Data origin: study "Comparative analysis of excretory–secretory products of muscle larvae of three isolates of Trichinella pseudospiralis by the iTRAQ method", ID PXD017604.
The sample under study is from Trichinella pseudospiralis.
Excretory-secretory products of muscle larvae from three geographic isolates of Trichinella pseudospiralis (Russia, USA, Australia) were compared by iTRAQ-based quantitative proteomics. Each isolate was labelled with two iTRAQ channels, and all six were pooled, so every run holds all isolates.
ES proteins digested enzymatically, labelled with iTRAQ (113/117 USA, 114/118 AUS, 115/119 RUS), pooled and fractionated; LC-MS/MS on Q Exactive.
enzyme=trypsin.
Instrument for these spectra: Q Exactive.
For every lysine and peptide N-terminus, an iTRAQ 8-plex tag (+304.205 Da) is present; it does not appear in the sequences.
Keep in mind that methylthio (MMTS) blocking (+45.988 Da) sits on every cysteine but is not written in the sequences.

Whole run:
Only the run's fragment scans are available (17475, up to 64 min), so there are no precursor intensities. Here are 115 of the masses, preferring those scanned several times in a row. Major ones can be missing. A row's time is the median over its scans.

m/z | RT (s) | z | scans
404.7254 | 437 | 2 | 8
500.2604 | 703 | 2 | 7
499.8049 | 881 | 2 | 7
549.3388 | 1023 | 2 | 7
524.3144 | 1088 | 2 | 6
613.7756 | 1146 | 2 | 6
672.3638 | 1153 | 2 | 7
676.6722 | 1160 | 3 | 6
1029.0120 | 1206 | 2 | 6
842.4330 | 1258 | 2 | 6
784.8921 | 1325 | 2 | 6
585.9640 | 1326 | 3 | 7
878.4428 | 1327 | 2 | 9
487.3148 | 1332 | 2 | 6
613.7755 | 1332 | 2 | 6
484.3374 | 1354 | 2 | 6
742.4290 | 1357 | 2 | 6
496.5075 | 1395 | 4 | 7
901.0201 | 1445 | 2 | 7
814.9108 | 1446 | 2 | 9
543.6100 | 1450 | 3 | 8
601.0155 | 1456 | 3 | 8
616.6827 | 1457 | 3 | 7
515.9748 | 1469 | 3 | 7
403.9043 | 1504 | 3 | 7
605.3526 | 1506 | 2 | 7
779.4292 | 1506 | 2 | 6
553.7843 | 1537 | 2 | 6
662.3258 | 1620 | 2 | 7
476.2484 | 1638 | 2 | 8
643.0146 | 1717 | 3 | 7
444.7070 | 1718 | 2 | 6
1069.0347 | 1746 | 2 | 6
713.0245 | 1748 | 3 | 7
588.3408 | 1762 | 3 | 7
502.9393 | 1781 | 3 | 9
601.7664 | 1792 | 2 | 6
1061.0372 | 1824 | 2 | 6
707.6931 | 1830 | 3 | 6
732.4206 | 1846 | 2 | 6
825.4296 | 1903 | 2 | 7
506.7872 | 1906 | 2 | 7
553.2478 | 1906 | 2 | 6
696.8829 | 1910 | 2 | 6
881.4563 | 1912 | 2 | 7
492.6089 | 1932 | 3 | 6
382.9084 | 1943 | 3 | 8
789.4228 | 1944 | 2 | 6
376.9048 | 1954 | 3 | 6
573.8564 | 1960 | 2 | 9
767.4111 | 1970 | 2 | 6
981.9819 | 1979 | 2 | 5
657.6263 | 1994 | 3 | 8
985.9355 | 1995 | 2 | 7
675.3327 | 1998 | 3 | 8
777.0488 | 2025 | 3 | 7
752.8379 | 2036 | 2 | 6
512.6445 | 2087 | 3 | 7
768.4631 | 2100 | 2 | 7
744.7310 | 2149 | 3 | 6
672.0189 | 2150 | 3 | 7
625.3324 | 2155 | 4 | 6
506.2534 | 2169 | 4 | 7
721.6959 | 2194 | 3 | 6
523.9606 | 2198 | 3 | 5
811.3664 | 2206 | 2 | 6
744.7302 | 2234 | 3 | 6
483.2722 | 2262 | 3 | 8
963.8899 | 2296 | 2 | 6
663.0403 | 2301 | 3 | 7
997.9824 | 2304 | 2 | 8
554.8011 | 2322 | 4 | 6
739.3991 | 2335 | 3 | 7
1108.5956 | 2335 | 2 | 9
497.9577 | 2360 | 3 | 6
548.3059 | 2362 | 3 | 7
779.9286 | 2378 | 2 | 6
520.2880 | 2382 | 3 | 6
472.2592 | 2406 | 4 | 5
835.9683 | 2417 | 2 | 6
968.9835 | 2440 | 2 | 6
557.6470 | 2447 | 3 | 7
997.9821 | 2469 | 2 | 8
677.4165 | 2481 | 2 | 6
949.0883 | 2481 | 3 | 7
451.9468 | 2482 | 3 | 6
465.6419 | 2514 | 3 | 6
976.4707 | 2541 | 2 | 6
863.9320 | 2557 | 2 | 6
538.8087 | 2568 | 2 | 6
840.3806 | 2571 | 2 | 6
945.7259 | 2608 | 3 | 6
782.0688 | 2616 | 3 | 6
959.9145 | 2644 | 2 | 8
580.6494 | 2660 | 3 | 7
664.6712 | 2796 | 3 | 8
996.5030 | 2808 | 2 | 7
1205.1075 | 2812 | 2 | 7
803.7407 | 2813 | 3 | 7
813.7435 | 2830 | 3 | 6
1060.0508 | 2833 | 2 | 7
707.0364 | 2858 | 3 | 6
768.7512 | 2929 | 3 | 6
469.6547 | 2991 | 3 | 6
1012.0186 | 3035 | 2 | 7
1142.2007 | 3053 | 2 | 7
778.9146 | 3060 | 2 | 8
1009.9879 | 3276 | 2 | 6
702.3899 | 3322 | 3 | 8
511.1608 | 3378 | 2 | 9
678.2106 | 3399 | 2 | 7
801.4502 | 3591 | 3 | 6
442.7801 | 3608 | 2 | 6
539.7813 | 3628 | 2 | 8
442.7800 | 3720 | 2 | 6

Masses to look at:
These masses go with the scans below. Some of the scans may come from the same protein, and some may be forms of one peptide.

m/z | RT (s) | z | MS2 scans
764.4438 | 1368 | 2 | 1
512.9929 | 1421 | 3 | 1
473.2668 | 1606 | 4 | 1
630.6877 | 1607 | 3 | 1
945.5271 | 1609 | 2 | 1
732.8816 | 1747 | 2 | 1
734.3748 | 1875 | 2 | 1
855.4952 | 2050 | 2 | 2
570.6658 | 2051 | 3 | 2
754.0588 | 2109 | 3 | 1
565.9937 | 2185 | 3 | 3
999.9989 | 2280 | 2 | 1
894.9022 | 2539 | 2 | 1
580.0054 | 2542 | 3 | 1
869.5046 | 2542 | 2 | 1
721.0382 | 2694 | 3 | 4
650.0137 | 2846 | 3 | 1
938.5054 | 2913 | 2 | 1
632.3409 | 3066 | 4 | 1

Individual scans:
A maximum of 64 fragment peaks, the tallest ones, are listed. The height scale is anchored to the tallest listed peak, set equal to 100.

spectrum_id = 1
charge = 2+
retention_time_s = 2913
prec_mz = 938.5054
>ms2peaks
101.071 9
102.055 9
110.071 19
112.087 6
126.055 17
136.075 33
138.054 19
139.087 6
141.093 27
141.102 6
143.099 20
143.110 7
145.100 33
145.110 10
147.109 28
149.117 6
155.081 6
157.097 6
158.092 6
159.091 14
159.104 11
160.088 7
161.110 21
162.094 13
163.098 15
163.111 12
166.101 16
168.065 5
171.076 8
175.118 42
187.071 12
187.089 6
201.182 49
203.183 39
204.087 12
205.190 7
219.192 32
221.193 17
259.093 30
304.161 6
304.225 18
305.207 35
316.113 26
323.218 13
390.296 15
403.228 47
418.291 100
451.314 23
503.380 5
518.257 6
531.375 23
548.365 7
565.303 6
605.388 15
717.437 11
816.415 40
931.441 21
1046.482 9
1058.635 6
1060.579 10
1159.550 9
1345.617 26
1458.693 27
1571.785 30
Marked peaks: 175.118: y1, 304.161: y2, 403.228: y3, 518.257: y4, 816.415: y7, 931.441: y8, 1046.482: y9, 1159.550: y10, 1345.617: y12, 1458.693: y13, 418.291: b1, 531.375: b2, 717.437: b4, 1060.579: b7, 158.092: y1-NH3, 390.296: a1, 503.380: a2, 101.071: imm. Q, 102.055: imm. E, 112.087: imm. R-NH3
Putative peptide: LLGEIDDAQVDVER (99%)

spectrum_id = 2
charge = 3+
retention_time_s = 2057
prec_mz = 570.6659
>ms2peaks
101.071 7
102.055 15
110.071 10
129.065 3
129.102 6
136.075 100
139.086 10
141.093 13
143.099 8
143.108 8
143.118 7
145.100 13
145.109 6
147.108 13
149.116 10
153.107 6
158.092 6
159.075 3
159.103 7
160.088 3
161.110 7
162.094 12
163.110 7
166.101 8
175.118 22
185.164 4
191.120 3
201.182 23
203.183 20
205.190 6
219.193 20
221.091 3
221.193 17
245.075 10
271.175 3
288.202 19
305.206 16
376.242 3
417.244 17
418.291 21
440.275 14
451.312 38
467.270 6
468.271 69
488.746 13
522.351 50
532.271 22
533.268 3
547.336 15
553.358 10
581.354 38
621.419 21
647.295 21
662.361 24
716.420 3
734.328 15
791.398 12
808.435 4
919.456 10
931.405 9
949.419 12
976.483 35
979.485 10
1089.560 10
Marked peaks: 451.312: y1, 522.351: y2, 621.419: y3, 418.291: b1, 547.336: b2, 662.361: b3, 791.398: b4, 919.456: b5, 976.483: b6, 1089.560: b7, 101.071: imm. Q, 102.055: imm. E
Putative peptide: LEDEQGLVAK (99%)

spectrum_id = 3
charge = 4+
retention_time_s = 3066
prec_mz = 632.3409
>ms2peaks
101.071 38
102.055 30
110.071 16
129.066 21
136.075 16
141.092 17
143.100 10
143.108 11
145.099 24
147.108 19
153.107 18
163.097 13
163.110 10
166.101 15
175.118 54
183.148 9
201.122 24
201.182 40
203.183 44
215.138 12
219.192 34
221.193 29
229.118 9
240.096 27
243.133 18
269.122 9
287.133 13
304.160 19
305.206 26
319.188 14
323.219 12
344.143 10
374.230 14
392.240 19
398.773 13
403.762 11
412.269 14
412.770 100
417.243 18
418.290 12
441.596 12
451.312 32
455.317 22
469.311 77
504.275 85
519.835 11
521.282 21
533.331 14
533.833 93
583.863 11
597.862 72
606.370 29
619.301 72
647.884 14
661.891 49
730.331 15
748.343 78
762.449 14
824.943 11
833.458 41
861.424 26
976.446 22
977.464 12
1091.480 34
Marked peaks: 175.118: y1, 304.160: y2, 417.243: y3, 504.275: y4, 619.301: y5, 748.343: y6, 861.424: y7, 976.446: y8, 1091.480: y9, 392.240: b1, 412.770: b2++, 469.311: b3++, 533.833: b4++, 597.862: b5++, 661.891: b6++, 833.458: b9++, 287.133: y2-NH3, 730.331: y6-H2O, 403.762: b2-H2O++, 824.943: b9-NH3++, 201.122: int(SL), 215.138: int(LE-CO), 229.118: int(LD), 243.133: int(LE), 344.143: int(LDD), 101.071: imm. Q, 102.055: imm. E
Putative peptide: SKLEQQLDDLEDSLER (99%)

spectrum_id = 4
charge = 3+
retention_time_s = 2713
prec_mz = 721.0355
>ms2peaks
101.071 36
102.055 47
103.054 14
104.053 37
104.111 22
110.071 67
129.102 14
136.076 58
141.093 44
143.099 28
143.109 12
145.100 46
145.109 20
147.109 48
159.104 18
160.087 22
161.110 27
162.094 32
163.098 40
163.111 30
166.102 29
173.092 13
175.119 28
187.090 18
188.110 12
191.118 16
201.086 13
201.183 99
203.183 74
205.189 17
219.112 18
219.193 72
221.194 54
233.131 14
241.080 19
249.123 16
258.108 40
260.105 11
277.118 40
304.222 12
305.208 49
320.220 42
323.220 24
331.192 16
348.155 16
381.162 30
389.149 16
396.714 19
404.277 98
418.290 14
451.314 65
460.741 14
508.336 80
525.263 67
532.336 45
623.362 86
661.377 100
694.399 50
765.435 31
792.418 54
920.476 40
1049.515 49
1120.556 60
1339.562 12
Marked peaks: 451.314: y1, 508.336: y2, 623.362: y3, 694.399: y4, 765.435: y5, 404.277: b1, 532.336: b2, 661.377: b3, 792.418: b4, 920.476: b5, 1049.515: b6, 1120.556: b7, 258.108: int(AAN(deam)), 348.155: int(EAF), 389.149: int(QEM), 101.071: imm. Q, 102.055: imm. E, 104.053: imm. M, 305.208: tag ion
Putative peptide: VQEMQEAFEAAN(deam)GK (99%)

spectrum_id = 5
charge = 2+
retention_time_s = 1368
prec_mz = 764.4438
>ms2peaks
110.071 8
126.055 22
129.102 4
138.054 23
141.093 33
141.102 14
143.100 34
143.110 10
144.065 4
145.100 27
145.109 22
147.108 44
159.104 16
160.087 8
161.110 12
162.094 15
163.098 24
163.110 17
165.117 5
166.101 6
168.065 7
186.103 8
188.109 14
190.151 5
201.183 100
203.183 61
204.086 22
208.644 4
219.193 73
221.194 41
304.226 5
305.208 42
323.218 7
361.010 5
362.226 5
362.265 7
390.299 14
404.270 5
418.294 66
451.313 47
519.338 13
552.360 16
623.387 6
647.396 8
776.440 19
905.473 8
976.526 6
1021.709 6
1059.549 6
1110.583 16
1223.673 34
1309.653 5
Marked peaks: 451.313: y1, 552.360: y2, 623.387: y3, 1110.583: y7, 418.294: b1, 519.338: b2, 647.396: b3, 776.440: b4, 905.473: b5, 976.526: b6, 1059.549: b7-H2O, 390.299: a1, 305.208: tag ion
Putative peptide: ITQEEATK (99%)

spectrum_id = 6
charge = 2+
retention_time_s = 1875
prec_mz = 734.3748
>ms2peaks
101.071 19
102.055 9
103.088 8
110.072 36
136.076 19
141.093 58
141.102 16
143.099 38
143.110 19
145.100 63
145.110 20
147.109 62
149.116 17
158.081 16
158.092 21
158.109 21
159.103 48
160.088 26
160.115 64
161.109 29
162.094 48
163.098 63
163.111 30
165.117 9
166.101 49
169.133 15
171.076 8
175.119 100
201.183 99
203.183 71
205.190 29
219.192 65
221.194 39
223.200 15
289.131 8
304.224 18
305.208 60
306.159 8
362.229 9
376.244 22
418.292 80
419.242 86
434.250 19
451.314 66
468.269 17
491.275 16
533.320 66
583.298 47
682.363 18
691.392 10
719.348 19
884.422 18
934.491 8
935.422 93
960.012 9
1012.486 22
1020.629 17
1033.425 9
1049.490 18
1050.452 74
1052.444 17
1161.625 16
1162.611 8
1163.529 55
Marked peaks: 175.119: y1, 306.159: y2, 419.242: y3, 719.348: y6, 935.422: y8, 1050.452: y9, 418.292: b1, 533.320: b2, 1049.490: b7, 158.092: y1-NH3, 289.131: y2-NH3, 1033.425: y9-NH3, 102.055: imm. E
Putative peptide: IN(deam)SENADLMR (99%)

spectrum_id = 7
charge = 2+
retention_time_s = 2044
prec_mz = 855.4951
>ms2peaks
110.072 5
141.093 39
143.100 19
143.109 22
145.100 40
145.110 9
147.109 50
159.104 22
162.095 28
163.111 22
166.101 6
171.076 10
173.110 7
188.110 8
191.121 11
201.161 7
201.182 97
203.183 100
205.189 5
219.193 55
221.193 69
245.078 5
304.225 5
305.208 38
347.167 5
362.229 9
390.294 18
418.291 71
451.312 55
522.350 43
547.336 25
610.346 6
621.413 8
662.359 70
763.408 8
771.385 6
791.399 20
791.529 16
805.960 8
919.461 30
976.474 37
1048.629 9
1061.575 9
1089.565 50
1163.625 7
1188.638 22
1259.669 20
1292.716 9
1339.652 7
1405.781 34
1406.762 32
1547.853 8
The same neutral mass as scan 2, in a different charge state and at about the same time. Recurring here: scan 2's b3, b4, b5, b6, b7, y1, y2 and y3.
Marked peaks: 451.312: y1, 522.350: y2, 621.413: y3, 791.529: y5, 1048.629: y7, 1292.716: y9, 418.291: b1, 547.336: b2, 662.359: b3, 791.399: b4, 919.461: b5, 976.474: b6, 1089.565: b7, 1188.638: b8, 1259.669: b9, 390.294: a1, 763.408: a4, 1061.575: a7, 305.208: tag ion
Putative peptide: LEDEQGLVAK (99%)

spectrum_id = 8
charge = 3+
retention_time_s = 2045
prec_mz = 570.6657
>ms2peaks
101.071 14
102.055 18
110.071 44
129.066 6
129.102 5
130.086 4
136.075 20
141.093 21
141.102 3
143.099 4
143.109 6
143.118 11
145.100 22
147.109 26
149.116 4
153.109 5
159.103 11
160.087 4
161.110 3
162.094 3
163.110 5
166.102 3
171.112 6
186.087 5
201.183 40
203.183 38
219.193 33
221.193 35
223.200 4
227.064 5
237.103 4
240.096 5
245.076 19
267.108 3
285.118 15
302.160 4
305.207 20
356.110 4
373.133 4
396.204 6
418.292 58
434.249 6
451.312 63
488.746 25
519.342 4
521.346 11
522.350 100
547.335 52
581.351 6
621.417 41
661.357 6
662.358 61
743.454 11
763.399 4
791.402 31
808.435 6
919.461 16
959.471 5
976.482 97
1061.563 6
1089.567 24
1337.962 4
Same neutral mass as scan 7, in a different charge state and at about the same time. The peaks in common include scan 7's b3, b4, b5, b6, b7, y1, y2 and y3.
Marked peaks: 451.312: y1, 522.350: y2, 621.417: y3, 418.292: b1, 547.335: b2, 662.358: b3, 791.402: b4, 919.461: b5, 976.482: b6, 1089.567: b7, 519.342: a2, 1061.563: a7, 143.118: int(GL-CO), 171.112: int(GL), 186.087: int(QG), 227.064: int(ED-H2O), 245.076: int(ED), 373.133: int(DEQ), 101.071: imm. Q, 102.055: imm. E, 305.207: tag ion
Putative peptide: LEDEQGLVAK (99%)

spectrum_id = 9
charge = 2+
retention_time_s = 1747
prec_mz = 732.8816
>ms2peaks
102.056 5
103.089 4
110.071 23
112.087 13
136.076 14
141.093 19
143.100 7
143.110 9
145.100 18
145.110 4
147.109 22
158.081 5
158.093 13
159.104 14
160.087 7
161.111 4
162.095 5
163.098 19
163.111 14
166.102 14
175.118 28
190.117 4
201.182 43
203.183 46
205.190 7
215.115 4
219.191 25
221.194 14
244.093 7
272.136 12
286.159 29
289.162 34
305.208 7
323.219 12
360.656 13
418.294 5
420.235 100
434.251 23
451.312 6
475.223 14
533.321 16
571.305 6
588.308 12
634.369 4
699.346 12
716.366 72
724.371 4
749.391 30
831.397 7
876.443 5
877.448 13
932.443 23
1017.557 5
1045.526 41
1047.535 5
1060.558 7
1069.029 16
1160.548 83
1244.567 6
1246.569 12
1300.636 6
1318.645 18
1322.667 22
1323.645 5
Marked peaks: 175.118: y1, 289.162: y3, 475.223: y5, 588.308: y6, 716.366: y7, 831.397: y8, 932.443: y9, 1045.526: y10, 420.235: b1, 533.321: b2, 634.369: b3, 749.391: b4, 877.448: b5, 158.093: y1-NH3, 215.115: y2-NH3, 272.136: y3-NH3, 699.346: y7-NH3, 724.371: precursor-NH3++, 244.093: int(DQ), 102.056: imm. E, 112.087: imm. R-NH3
Putative peptide: DITDQLGEGGR (99%)

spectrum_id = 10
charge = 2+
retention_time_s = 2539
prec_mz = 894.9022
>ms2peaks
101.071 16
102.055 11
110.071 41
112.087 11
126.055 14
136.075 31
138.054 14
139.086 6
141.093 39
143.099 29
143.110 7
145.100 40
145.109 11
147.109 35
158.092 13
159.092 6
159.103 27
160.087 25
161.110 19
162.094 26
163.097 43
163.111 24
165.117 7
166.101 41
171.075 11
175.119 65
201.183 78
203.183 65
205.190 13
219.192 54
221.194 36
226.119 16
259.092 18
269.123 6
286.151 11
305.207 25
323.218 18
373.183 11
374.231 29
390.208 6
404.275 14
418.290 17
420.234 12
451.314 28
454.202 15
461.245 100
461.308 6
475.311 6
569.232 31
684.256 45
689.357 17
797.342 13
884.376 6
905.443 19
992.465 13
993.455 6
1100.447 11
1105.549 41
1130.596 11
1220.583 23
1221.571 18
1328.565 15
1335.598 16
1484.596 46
Marked peaks: 175.119: y1, 390.208: y3, 461.245: y4, 689.357: y6, 905.443: y8, 992.465: y9, 1105.549: y10, 1220.583: y11, 1335.598: y12, 454.202: b1, 569.232: b2, 684.256: b3, 797.342: b4, 884.376: b5, 1100.447: b7, 1328.565: b9, 158.092: y1-NH3, 286.151: y2-NH3, 373.183: y3-NH3, 101.071: imm. Q, 102.055: imm. E, 112.087: imm. R-NH3
Putative peptide: CDDLSSELDASQR (99%)

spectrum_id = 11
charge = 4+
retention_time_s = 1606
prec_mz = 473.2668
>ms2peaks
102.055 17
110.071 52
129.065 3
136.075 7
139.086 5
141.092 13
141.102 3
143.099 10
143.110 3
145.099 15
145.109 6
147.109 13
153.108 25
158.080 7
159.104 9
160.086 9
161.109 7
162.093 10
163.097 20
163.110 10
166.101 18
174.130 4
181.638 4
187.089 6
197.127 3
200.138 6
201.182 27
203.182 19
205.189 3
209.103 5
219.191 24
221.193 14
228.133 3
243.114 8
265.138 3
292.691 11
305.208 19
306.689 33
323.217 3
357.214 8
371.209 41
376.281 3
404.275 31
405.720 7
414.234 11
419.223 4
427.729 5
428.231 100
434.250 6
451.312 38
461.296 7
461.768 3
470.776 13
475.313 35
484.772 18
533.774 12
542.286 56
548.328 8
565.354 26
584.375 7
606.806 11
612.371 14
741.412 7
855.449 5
Marked peaks: 451.312: y1, 565.354: y2, 404.275: b1, 475.313: b2, 612.371: b3, 306.689: b3++, 741.412: b4, 371.209: b4++, 855.449: b5, 428.231: b5++, 484.772: b6++, 542.286: b7++, 606.806: b8++, 548.328: y2-NH3, 419.223: b5-H2O++, 533.774: b7-NH3++, 376.281: a1, 584.375: a3, 200.138: int(NI-CO), 209.103: int(AH), 228.133: int(NI), 102.055: imm. E, 110.071: imm. H, 305.208: tag ion
Putative peptide: VAHENIDEINK (99%)

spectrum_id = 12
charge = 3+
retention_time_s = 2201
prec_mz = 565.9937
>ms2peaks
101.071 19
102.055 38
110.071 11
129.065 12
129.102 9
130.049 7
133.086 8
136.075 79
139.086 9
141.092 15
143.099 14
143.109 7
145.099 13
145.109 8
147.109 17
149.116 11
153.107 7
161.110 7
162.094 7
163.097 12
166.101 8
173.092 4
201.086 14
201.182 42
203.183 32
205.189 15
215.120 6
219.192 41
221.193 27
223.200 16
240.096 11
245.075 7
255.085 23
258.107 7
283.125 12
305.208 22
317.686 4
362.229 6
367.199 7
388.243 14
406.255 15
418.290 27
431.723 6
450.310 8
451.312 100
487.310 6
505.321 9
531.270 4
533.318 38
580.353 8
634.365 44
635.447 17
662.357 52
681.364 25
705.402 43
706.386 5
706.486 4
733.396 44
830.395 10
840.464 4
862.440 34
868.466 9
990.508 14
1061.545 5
Marked peaks: 451.312: y1, 635.447: y3, 706.486: y4, 418.290: b1, 533.318: b2, 662.357: b3, 733.396: b4, 862.440: b5, 990.508: b6, 1061.545: b7, 505.321: a2, 634.365: a3, 705.402: a4, 101.071: imm. Q, 102.055: imm. E, 305.208: tag ion
Putative peptide: LDEAEQAALK (99%)

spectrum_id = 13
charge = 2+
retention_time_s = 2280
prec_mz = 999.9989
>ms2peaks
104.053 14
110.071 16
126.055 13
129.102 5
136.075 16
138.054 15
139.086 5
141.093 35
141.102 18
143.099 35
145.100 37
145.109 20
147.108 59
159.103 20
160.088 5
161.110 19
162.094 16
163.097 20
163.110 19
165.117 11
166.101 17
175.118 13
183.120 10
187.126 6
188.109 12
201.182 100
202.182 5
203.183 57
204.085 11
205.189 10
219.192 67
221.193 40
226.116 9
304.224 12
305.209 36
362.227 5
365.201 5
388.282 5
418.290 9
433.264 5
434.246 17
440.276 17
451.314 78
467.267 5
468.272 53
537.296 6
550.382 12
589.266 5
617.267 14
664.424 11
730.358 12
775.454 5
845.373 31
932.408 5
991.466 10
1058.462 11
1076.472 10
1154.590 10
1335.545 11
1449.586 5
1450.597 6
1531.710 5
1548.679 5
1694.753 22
Marked peaks: 451.314: y1, 550.382: y2, 664.424: y3, 1531.710: y11, 468.272: b1, 617.267: b2, 730.358: b3, 845.373: b4, 932.408: b5, 1335.545: b9, 1449.586: b10, 1548.679: b11, 775.454: y4-NH3, 440.276: a1, 104.053: imm. M, 136.075: imm. Y, 305.209: tag ion, 1450.597: b10 isotope
Putative peptide: YCLDSGSMQNVK (99%)

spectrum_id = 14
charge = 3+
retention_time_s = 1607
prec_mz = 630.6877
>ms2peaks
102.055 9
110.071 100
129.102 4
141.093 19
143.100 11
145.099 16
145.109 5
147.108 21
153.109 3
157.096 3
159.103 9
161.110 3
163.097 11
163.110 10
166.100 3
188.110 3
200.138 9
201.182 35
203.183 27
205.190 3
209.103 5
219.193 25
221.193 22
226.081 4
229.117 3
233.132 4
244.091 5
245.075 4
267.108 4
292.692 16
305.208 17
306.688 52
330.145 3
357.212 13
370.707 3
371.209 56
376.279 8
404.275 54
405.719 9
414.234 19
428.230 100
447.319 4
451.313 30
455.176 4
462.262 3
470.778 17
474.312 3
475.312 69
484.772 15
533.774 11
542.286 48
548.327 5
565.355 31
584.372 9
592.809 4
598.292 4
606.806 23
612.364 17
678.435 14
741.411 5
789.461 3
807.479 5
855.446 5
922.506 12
Same neutral mass as scan 11, in a different charge state and at about the same time. Recurring here: that scan's b4++, b5, b5++, b6++, b7++, b8++, y1 and y2.
Marked peaks: 451.313: y1, 565.355: y2, 678.435: y3, 807.479: y4, 922.506: y5, 404.275: b1, 475.312: b2, 612.364: b3, 306.688: b3++, 741.411: b4, 371.209: b4++, 855.446: b5, 428.230: b5++, 484.772: b6++, 542.286: b7++, 606.806: b8++, 548.327: y2-NH3, 789.461: y4-H2O, 533.774: b7-NH3++, 598.292: b8-NH3++, 376.279: a1, 447.319: a2, 584.372: a3, 209.103: int(AH), 226.081: int(EN-H2O), 229.117: int(ID), 244.091: int(EN), 245.075: int(DE), 267.108: int(HE), 102.055: imm. E, 110.071: imm. H, 305.208: tag ion
Putative peptide: VAHENIDEINK (99%)

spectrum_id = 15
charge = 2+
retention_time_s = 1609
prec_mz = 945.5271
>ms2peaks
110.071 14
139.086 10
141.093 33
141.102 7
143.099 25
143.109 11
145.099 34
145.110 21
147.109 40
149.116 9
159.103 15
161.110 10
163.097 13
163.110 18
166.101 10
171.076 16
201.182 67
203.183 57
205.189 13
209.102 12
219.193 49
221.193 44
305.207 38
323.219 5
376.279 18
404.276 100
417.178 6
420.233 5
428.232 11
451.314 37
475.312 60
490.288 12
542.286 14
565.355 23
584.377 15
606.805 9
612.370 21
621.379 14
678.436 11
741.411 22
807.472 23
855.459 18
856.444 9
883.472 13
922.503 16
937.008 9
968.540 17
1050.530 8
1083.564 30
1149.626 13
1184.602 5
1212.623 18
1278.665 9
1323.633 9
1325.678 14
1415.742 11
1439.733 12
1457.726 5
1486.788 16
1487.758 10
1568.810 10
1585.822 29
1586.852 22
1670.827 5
Same neutral mass as scan 11, at another charge and at about the same time. Recurring here: scan 11's b3, b4, b5, b5++, b7++, b8++, y1 and y2.
Marked peaks: 451.314: y1, 565.355: y2, 678.436: y3, 807.472: y4, 922.503: y5, 1149.626: y7, 1278.665: y8, 1415.742: y9, 1486.788: y10, 404.276: b1, 475.312: b2, 612.370: b3, 741.411: b4, 855.459: b5, 428.232: b5++, 968.540: b6, 1083.564: b7, 542.286: b7++, 1212.623: b8, 606.805: b8++, 1325.678: b9, 1439.733: b10, 376.279: a1, 584.377: a3, 1184.602: a8, 937.008: precursor-NH3++, 209.102: int(AH), 110.071: imm. H, 305.207: tag ion
Putative peptide: VAHENIDEINK (99%)

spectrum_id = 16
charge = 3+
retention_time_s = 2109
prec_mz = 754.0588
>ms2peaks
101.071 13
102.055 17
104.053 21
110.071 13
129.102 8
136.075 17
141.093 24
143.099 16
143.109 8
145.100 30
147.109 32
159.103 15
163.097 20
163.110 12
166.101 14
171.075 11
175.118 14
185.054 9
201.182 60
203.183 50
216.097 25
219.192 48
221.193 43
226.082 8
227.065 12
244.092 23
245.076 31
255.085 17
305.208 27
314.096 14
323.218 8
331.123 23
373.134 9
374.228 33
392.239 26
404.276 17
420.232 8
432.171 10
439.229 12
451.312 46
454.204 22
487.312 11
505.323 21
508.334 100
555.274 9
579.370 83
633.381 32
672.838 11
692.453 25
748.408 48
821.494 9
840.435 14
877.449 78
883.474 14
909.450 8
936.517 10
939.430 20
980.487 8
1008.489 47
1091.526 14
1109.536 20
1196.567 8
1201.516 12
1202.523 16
Marked peaks: 451.312: y1, 508.334: y2, 579.370: y3, 692.453: y4, 821.494: y5, 936.517: y6, 392.239: b1, 505.323: b2, 633.381: b3, 748.408: b4, 877.449: b5, 1008.489: b6, 1109.536: b7, 1196.567: b8, 487.312: b2-H2O, 1091.526: b7-H2O, 980.487: a6, 216.097: int(SQ), 227.065: int(DE-H2O), 244.092: int(QD), 245.076: int(DE), 331.123: int(SQD), 373.134: int(QDE), 101.071: imm. Q, 102.055: imm. E, 104.053: imm. M, 305.208: tag ion
Putative peptide: SLQDEMTSQDELAGK (99%)

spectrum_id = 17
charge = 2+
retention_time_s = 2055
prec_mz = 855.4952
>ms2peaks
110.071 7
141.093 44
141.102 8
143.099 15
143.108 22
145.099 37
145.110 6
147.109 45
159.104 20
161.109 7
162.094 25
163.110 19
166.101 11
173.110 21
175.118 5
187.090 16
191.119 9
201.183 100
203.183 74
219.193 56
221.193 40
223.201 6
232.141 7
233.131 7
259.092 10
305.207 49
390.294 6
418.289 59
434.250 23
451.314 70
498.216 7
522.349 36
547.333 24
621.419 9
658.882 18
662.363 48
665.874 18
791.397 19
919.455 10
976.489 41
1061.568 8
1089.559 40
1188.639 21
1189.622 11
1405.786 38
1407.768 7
The same neutral mass as scan 2, in a different charge state and at about the same time. The peaks in common include scan 2's b3, b4, b5, b6, b7, y1, y2 and y3.
Marked peaks: 451.314: y1, 522.349: y2, 621.419: y3, 418.289: b1, 547.333: b2, 662.363: b3, 791.397: b4, 919.455: b5, 976.489: b6, 1089.559: b7, 1188.639: b8, 390.294: a1, 1061.568: a7, 305.207: tag ion
Putative peptide: LEDEQGLVAK (99%)

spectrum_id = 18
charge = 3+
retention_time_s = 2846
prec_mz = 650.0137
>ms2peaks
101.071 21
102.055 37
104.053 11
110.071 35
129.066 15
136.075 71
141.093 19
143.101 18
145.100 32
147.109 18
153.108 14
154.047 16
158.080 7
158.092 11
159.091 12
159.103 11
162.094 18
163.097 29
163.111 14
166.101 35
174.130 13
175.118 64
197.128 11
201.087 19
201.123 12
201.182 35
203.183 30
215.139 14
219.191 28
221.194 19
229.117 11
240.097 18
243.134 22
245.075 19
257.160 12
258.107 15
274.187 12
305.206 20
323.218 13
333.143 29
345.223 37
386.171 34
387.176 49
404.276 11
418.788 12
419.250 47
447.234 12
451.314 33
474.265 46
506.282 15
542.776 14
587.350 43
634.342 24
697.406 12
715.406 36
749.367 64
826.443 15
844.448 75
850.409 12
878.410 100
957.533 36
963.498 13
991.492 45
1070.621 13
Marked peaks: 175.118: y1, 274.187: y2, 345.223: y3, 474.265: y4, 587.350: y5, 715.406: y6, 844.448: y7, 957.533: y8, 1070.621: y9, 419.250: b1, 506.282: b2, 634.342: b3, 749.367: b4, 878.410: b5, 991.492: b6, 158.092: y1-NH3, 257.160: y2-NH3, 697.406: y6-H2O, 826.443: y7-H2O, 963.498: a6, 201.087: int(EA), 215.139: int(EL-CO), 240.097: int(EQ-H2O), 243.134: int(EL), 245.075: int(DE), 258.107: int(EQ), 101.071: imm. Q, 102.055: imm. E
Putative peptide: NSQDELIEQIEAVR (99%)

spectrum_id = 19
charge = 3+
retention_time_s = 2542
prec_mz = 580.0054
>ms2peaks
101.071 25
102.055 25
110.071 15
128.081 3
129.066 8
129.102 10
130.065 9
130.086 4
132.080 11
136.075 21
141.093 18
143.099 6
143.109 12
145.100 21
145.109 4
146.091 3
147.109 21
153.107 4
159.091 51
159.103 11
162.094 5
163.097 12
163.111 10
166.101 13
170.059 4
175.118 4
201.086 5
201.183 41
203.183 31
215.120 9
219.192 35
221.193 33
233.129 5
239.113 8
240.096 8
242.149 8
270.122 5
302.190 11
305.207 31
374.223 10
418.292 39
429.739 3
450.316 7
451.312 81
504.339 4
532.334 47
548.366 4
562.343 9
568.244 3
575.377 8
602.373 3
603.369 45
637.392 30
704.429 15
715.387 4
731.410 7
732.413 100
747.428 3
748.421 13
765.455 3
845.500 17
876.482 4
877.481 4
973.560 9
Marked peaks: 451.312: y1, 637.392: y2, 765.455: y3, 418.292: b1, 532.334: b2, 603.369: b3, 732.413: b4, 845.500: b5, 973.560: b6, 748.421: y3-NH3, 876.482: y4-NH3, 715.387: b4-NH3, 504.339: a2, 575.377: a3, 201.086: int(AE), 242.149: int(IQ), 101.071: imm. Q, 102.055: imm. E, 159.091: imm. W, 877.481: y4-NH3 isotope
Putative peptide: LNAEIQQWK (99%)

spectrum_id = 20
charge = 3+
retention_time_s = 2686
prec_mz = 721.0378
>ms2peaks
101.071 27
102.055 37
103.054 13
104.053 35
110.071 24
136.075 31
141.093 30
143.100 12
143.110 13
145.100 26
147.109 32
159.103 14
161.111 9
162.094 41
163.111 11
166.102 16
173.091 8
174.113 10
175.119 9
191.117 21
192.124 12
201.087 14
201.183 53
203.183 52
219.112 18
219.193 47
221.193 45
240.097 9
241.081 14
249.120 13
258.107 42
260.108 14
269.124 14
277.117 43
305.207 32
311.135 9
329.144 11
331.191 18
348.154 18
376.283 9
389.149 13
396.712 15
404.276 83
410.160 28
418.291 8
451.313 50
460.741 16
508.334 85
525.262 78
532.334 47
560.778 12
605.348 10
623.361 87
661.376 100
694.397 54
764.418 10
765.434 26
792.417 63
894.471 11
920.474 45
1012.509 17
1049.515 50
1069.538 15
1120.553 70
Same precursor as scan 4 and at about the same time. Recurring here: that scan's b5, b6, b7, y1, y2, y3, y4 and y5.
Marked peaks: 451.313: y1, 508.334: y2, 623.361: y3, 694.397: y4, 765.434: y5, 894.471: y6, 404.276: b1, 532.334: b2, 661.376: b3, 792.417: b4, 920.474: b5, 1049.515: b6, 1120.553: b7, 605.348: y3-H2O, 376.283: a1, 764.418: a4, 173.091: int(EA-CO), 191.117: int(AF-CO), 201.087: int(EA), 219.112: int(AF), 240.097: int(QE-H2O), 249.120: int(FE-CO), 258.107: int(QE), 277.117: int(FE), 329.144: int(QEA), 348.154: int(EAF), 101.071: imm. Q, 102.055: imm. E, 104.053: imm. M, 305.207: tag ion
Putative peptide: VQEMQEAFEAAN(deam)GK (99%)

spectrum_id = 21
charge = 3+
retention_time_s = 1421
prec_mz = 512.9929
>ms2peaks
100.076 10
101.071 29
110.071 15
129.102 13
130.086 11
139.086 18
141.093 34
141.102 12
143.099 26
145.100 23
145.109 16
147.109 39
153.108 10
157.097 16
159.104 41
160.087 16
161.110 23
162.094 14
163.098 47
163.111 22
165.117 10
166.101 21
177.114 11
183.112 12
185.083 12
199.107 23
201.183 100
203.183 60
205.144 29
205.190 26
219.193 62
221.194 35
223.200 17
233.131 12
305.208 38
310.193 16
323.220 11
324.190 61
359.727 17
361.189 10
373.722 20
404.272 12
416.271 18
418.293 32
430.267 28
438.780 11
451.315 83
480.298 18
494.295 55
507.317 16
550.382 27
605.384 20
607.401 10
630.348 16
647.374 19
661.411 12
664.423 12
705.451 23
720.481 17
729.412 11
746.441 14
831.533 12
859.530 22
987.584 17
Marked peaks: 451.315: y1, 550.382: y2, 647.374: b3, 324.190: b3++, 746.441: b4, 373.722: b4++, 859.530: b5, 430.267: b5++, 987.584: b6, 494.295: b6++, 661.411: y3-NH3, 630.348: b3-NH3, 729.412: b4-NH3, 831.533: a5, 507.317: precursor-NH3+++, 101.071: imm. Q, 305.208: tag ion
Putative peptide: RGEVLQVK (95%)

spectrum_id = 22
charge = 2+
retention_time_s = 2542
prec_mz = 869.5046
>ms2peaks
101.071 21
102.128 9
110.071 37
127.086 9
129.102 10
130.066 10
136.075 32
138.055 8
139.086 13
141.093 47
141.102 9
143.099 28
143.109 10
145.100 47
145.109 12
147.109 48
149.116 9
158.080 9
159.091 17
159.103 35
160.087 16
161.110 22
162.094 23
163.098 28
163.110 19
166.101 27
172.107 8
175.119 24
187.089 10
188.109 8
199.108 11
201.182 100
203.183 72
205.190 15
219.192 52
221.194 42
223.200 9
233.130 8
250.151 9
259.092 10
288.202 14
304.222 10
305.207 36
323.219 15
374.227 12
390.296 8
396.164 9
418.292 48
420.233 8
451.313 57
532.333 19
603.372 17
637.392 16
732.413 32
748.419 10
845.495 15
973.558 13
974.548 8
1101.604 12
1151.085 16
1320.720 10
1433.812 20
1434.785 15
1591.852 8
The same neutral mass as scan 19, in a different charge state and at about the same time. The peaks in common include that scan's b1, b2, b3, b4, b5, b6, y1 and y2.
Marked peaks: 451.313: y1, 637.392: y2, 1320.720: y8, 418.292: b1, 532.333: b2, 603.372: b3, 732.413: b4, 845.495: b5, 973.558: b6, 1101.604: b7, 748.419: y3-NH3, 390.296: a1, 101.071: imm. Q, 159.091: imm. W, 305.207: tag ion
Putative peptide: LNAEIQQWK (99%)

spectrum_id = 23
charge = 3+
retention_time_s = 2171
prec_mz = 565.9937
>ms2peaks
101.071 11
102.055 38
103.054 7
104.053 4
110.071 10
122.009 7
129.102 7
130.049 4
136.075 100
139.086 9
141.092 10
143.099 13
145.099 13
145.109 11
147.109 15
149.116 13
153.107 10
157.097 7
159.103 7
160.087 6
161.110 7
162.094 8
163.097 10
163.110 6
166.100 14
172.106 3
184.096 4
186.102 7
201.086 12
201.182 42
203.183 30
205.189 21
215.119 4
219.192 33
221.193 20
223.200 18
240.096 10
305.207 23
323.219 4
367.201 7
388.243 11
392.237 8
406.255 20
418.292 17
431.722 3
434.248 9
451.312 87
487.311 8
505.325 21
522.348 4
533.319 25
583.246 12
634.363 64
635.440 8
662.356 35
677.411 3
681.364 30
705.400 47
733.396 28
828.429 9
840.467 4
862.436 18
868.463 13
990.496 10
Same precursor as scan 12. Shared peaks include that scan's b1, b2, b3, b4, b5, b6, y1 and y3.
Marked peaks: 451.312: y1, 635.440: y3, 418.292: b1, 533.319: b2, 662.356: b3, 733.396: b4, 862.436: b5, 990.496: b6, 505.325: a2, 634.363: a3, 705.400: a4, 101.071: imm. Q, 102.055: imm. E, 305.207: tag ion
Putative peptide: LDEAEQAALK (99%)

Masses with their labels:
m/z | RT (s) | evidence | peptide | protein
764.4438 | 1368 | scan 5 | ITQEEATK | Nurf-38
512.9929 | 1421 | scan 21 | RGEVLQVK | Nurf-38
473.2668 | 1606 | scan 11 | VAHENIDEINK | unc-54
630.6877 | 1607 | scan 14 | VAHENIDEINK | unc-54
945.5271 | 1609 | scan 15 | VAHENIDEINK | unc-54
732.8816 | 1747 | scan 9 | DITDQLGEGGR | unc-54
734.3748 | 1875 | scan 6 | IN(deam)SENADLMR | unc-54
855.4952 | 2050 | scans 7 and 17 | LEDEQGLVAK | unc-54
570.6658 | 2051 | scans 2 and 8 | LEDEQGLVAK | unc-54
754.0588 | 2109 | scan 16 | SLQDEMTSQDELAGK | unc-54
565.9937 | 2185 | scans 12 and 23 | LDEAEQAALK | unc-54
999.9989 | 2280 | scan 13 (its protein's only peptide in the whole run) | YCLDSGSMQNVK | CELA1 (rests on one peptide)
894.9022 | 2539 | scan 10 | CDDLSSELDASQR | unc-54
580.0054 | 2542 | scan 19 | LNAEIQQWK | unc-54
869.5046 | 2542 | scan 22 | LNAEIQQWK | unc-54
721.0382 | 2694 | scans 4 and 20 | VQEMQEAFEAAN(deam)GK | unc-54
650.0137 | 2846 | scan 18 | NSQDELIEQIEAVR | unc-54
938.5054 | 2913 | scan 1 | LLGEIDDAQVDVER | unc-54
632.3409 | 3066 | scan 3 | SKLEQQLDDLEDSLER | unc-54

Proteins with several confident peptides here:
- Scans 1, 2, 3, 4, 6, 7, 8, 9, 10, 11, 12, 14, 15, 16, 17, 18, 19, 20, 22 and 23: 12 peptides of Myosin-3 (unc-54, A0A0V1ENN8). These scans cover residues 1026-1040, 1074-1089, 1110-1120, 1143-1152, 1329-1338, 1413-1421, 1446-1459, 1470-1483, 1509-1521, 1535-1548, 1560-1570 and 1846-1855 of its 2006 residues.
- Scans 5 and 21: 2 peptides of Inorganic pyrophosphatase (Nurf-38, A0A0V1E0J7). These scans cover residues 166-173 and 288-295 of its 321 residues.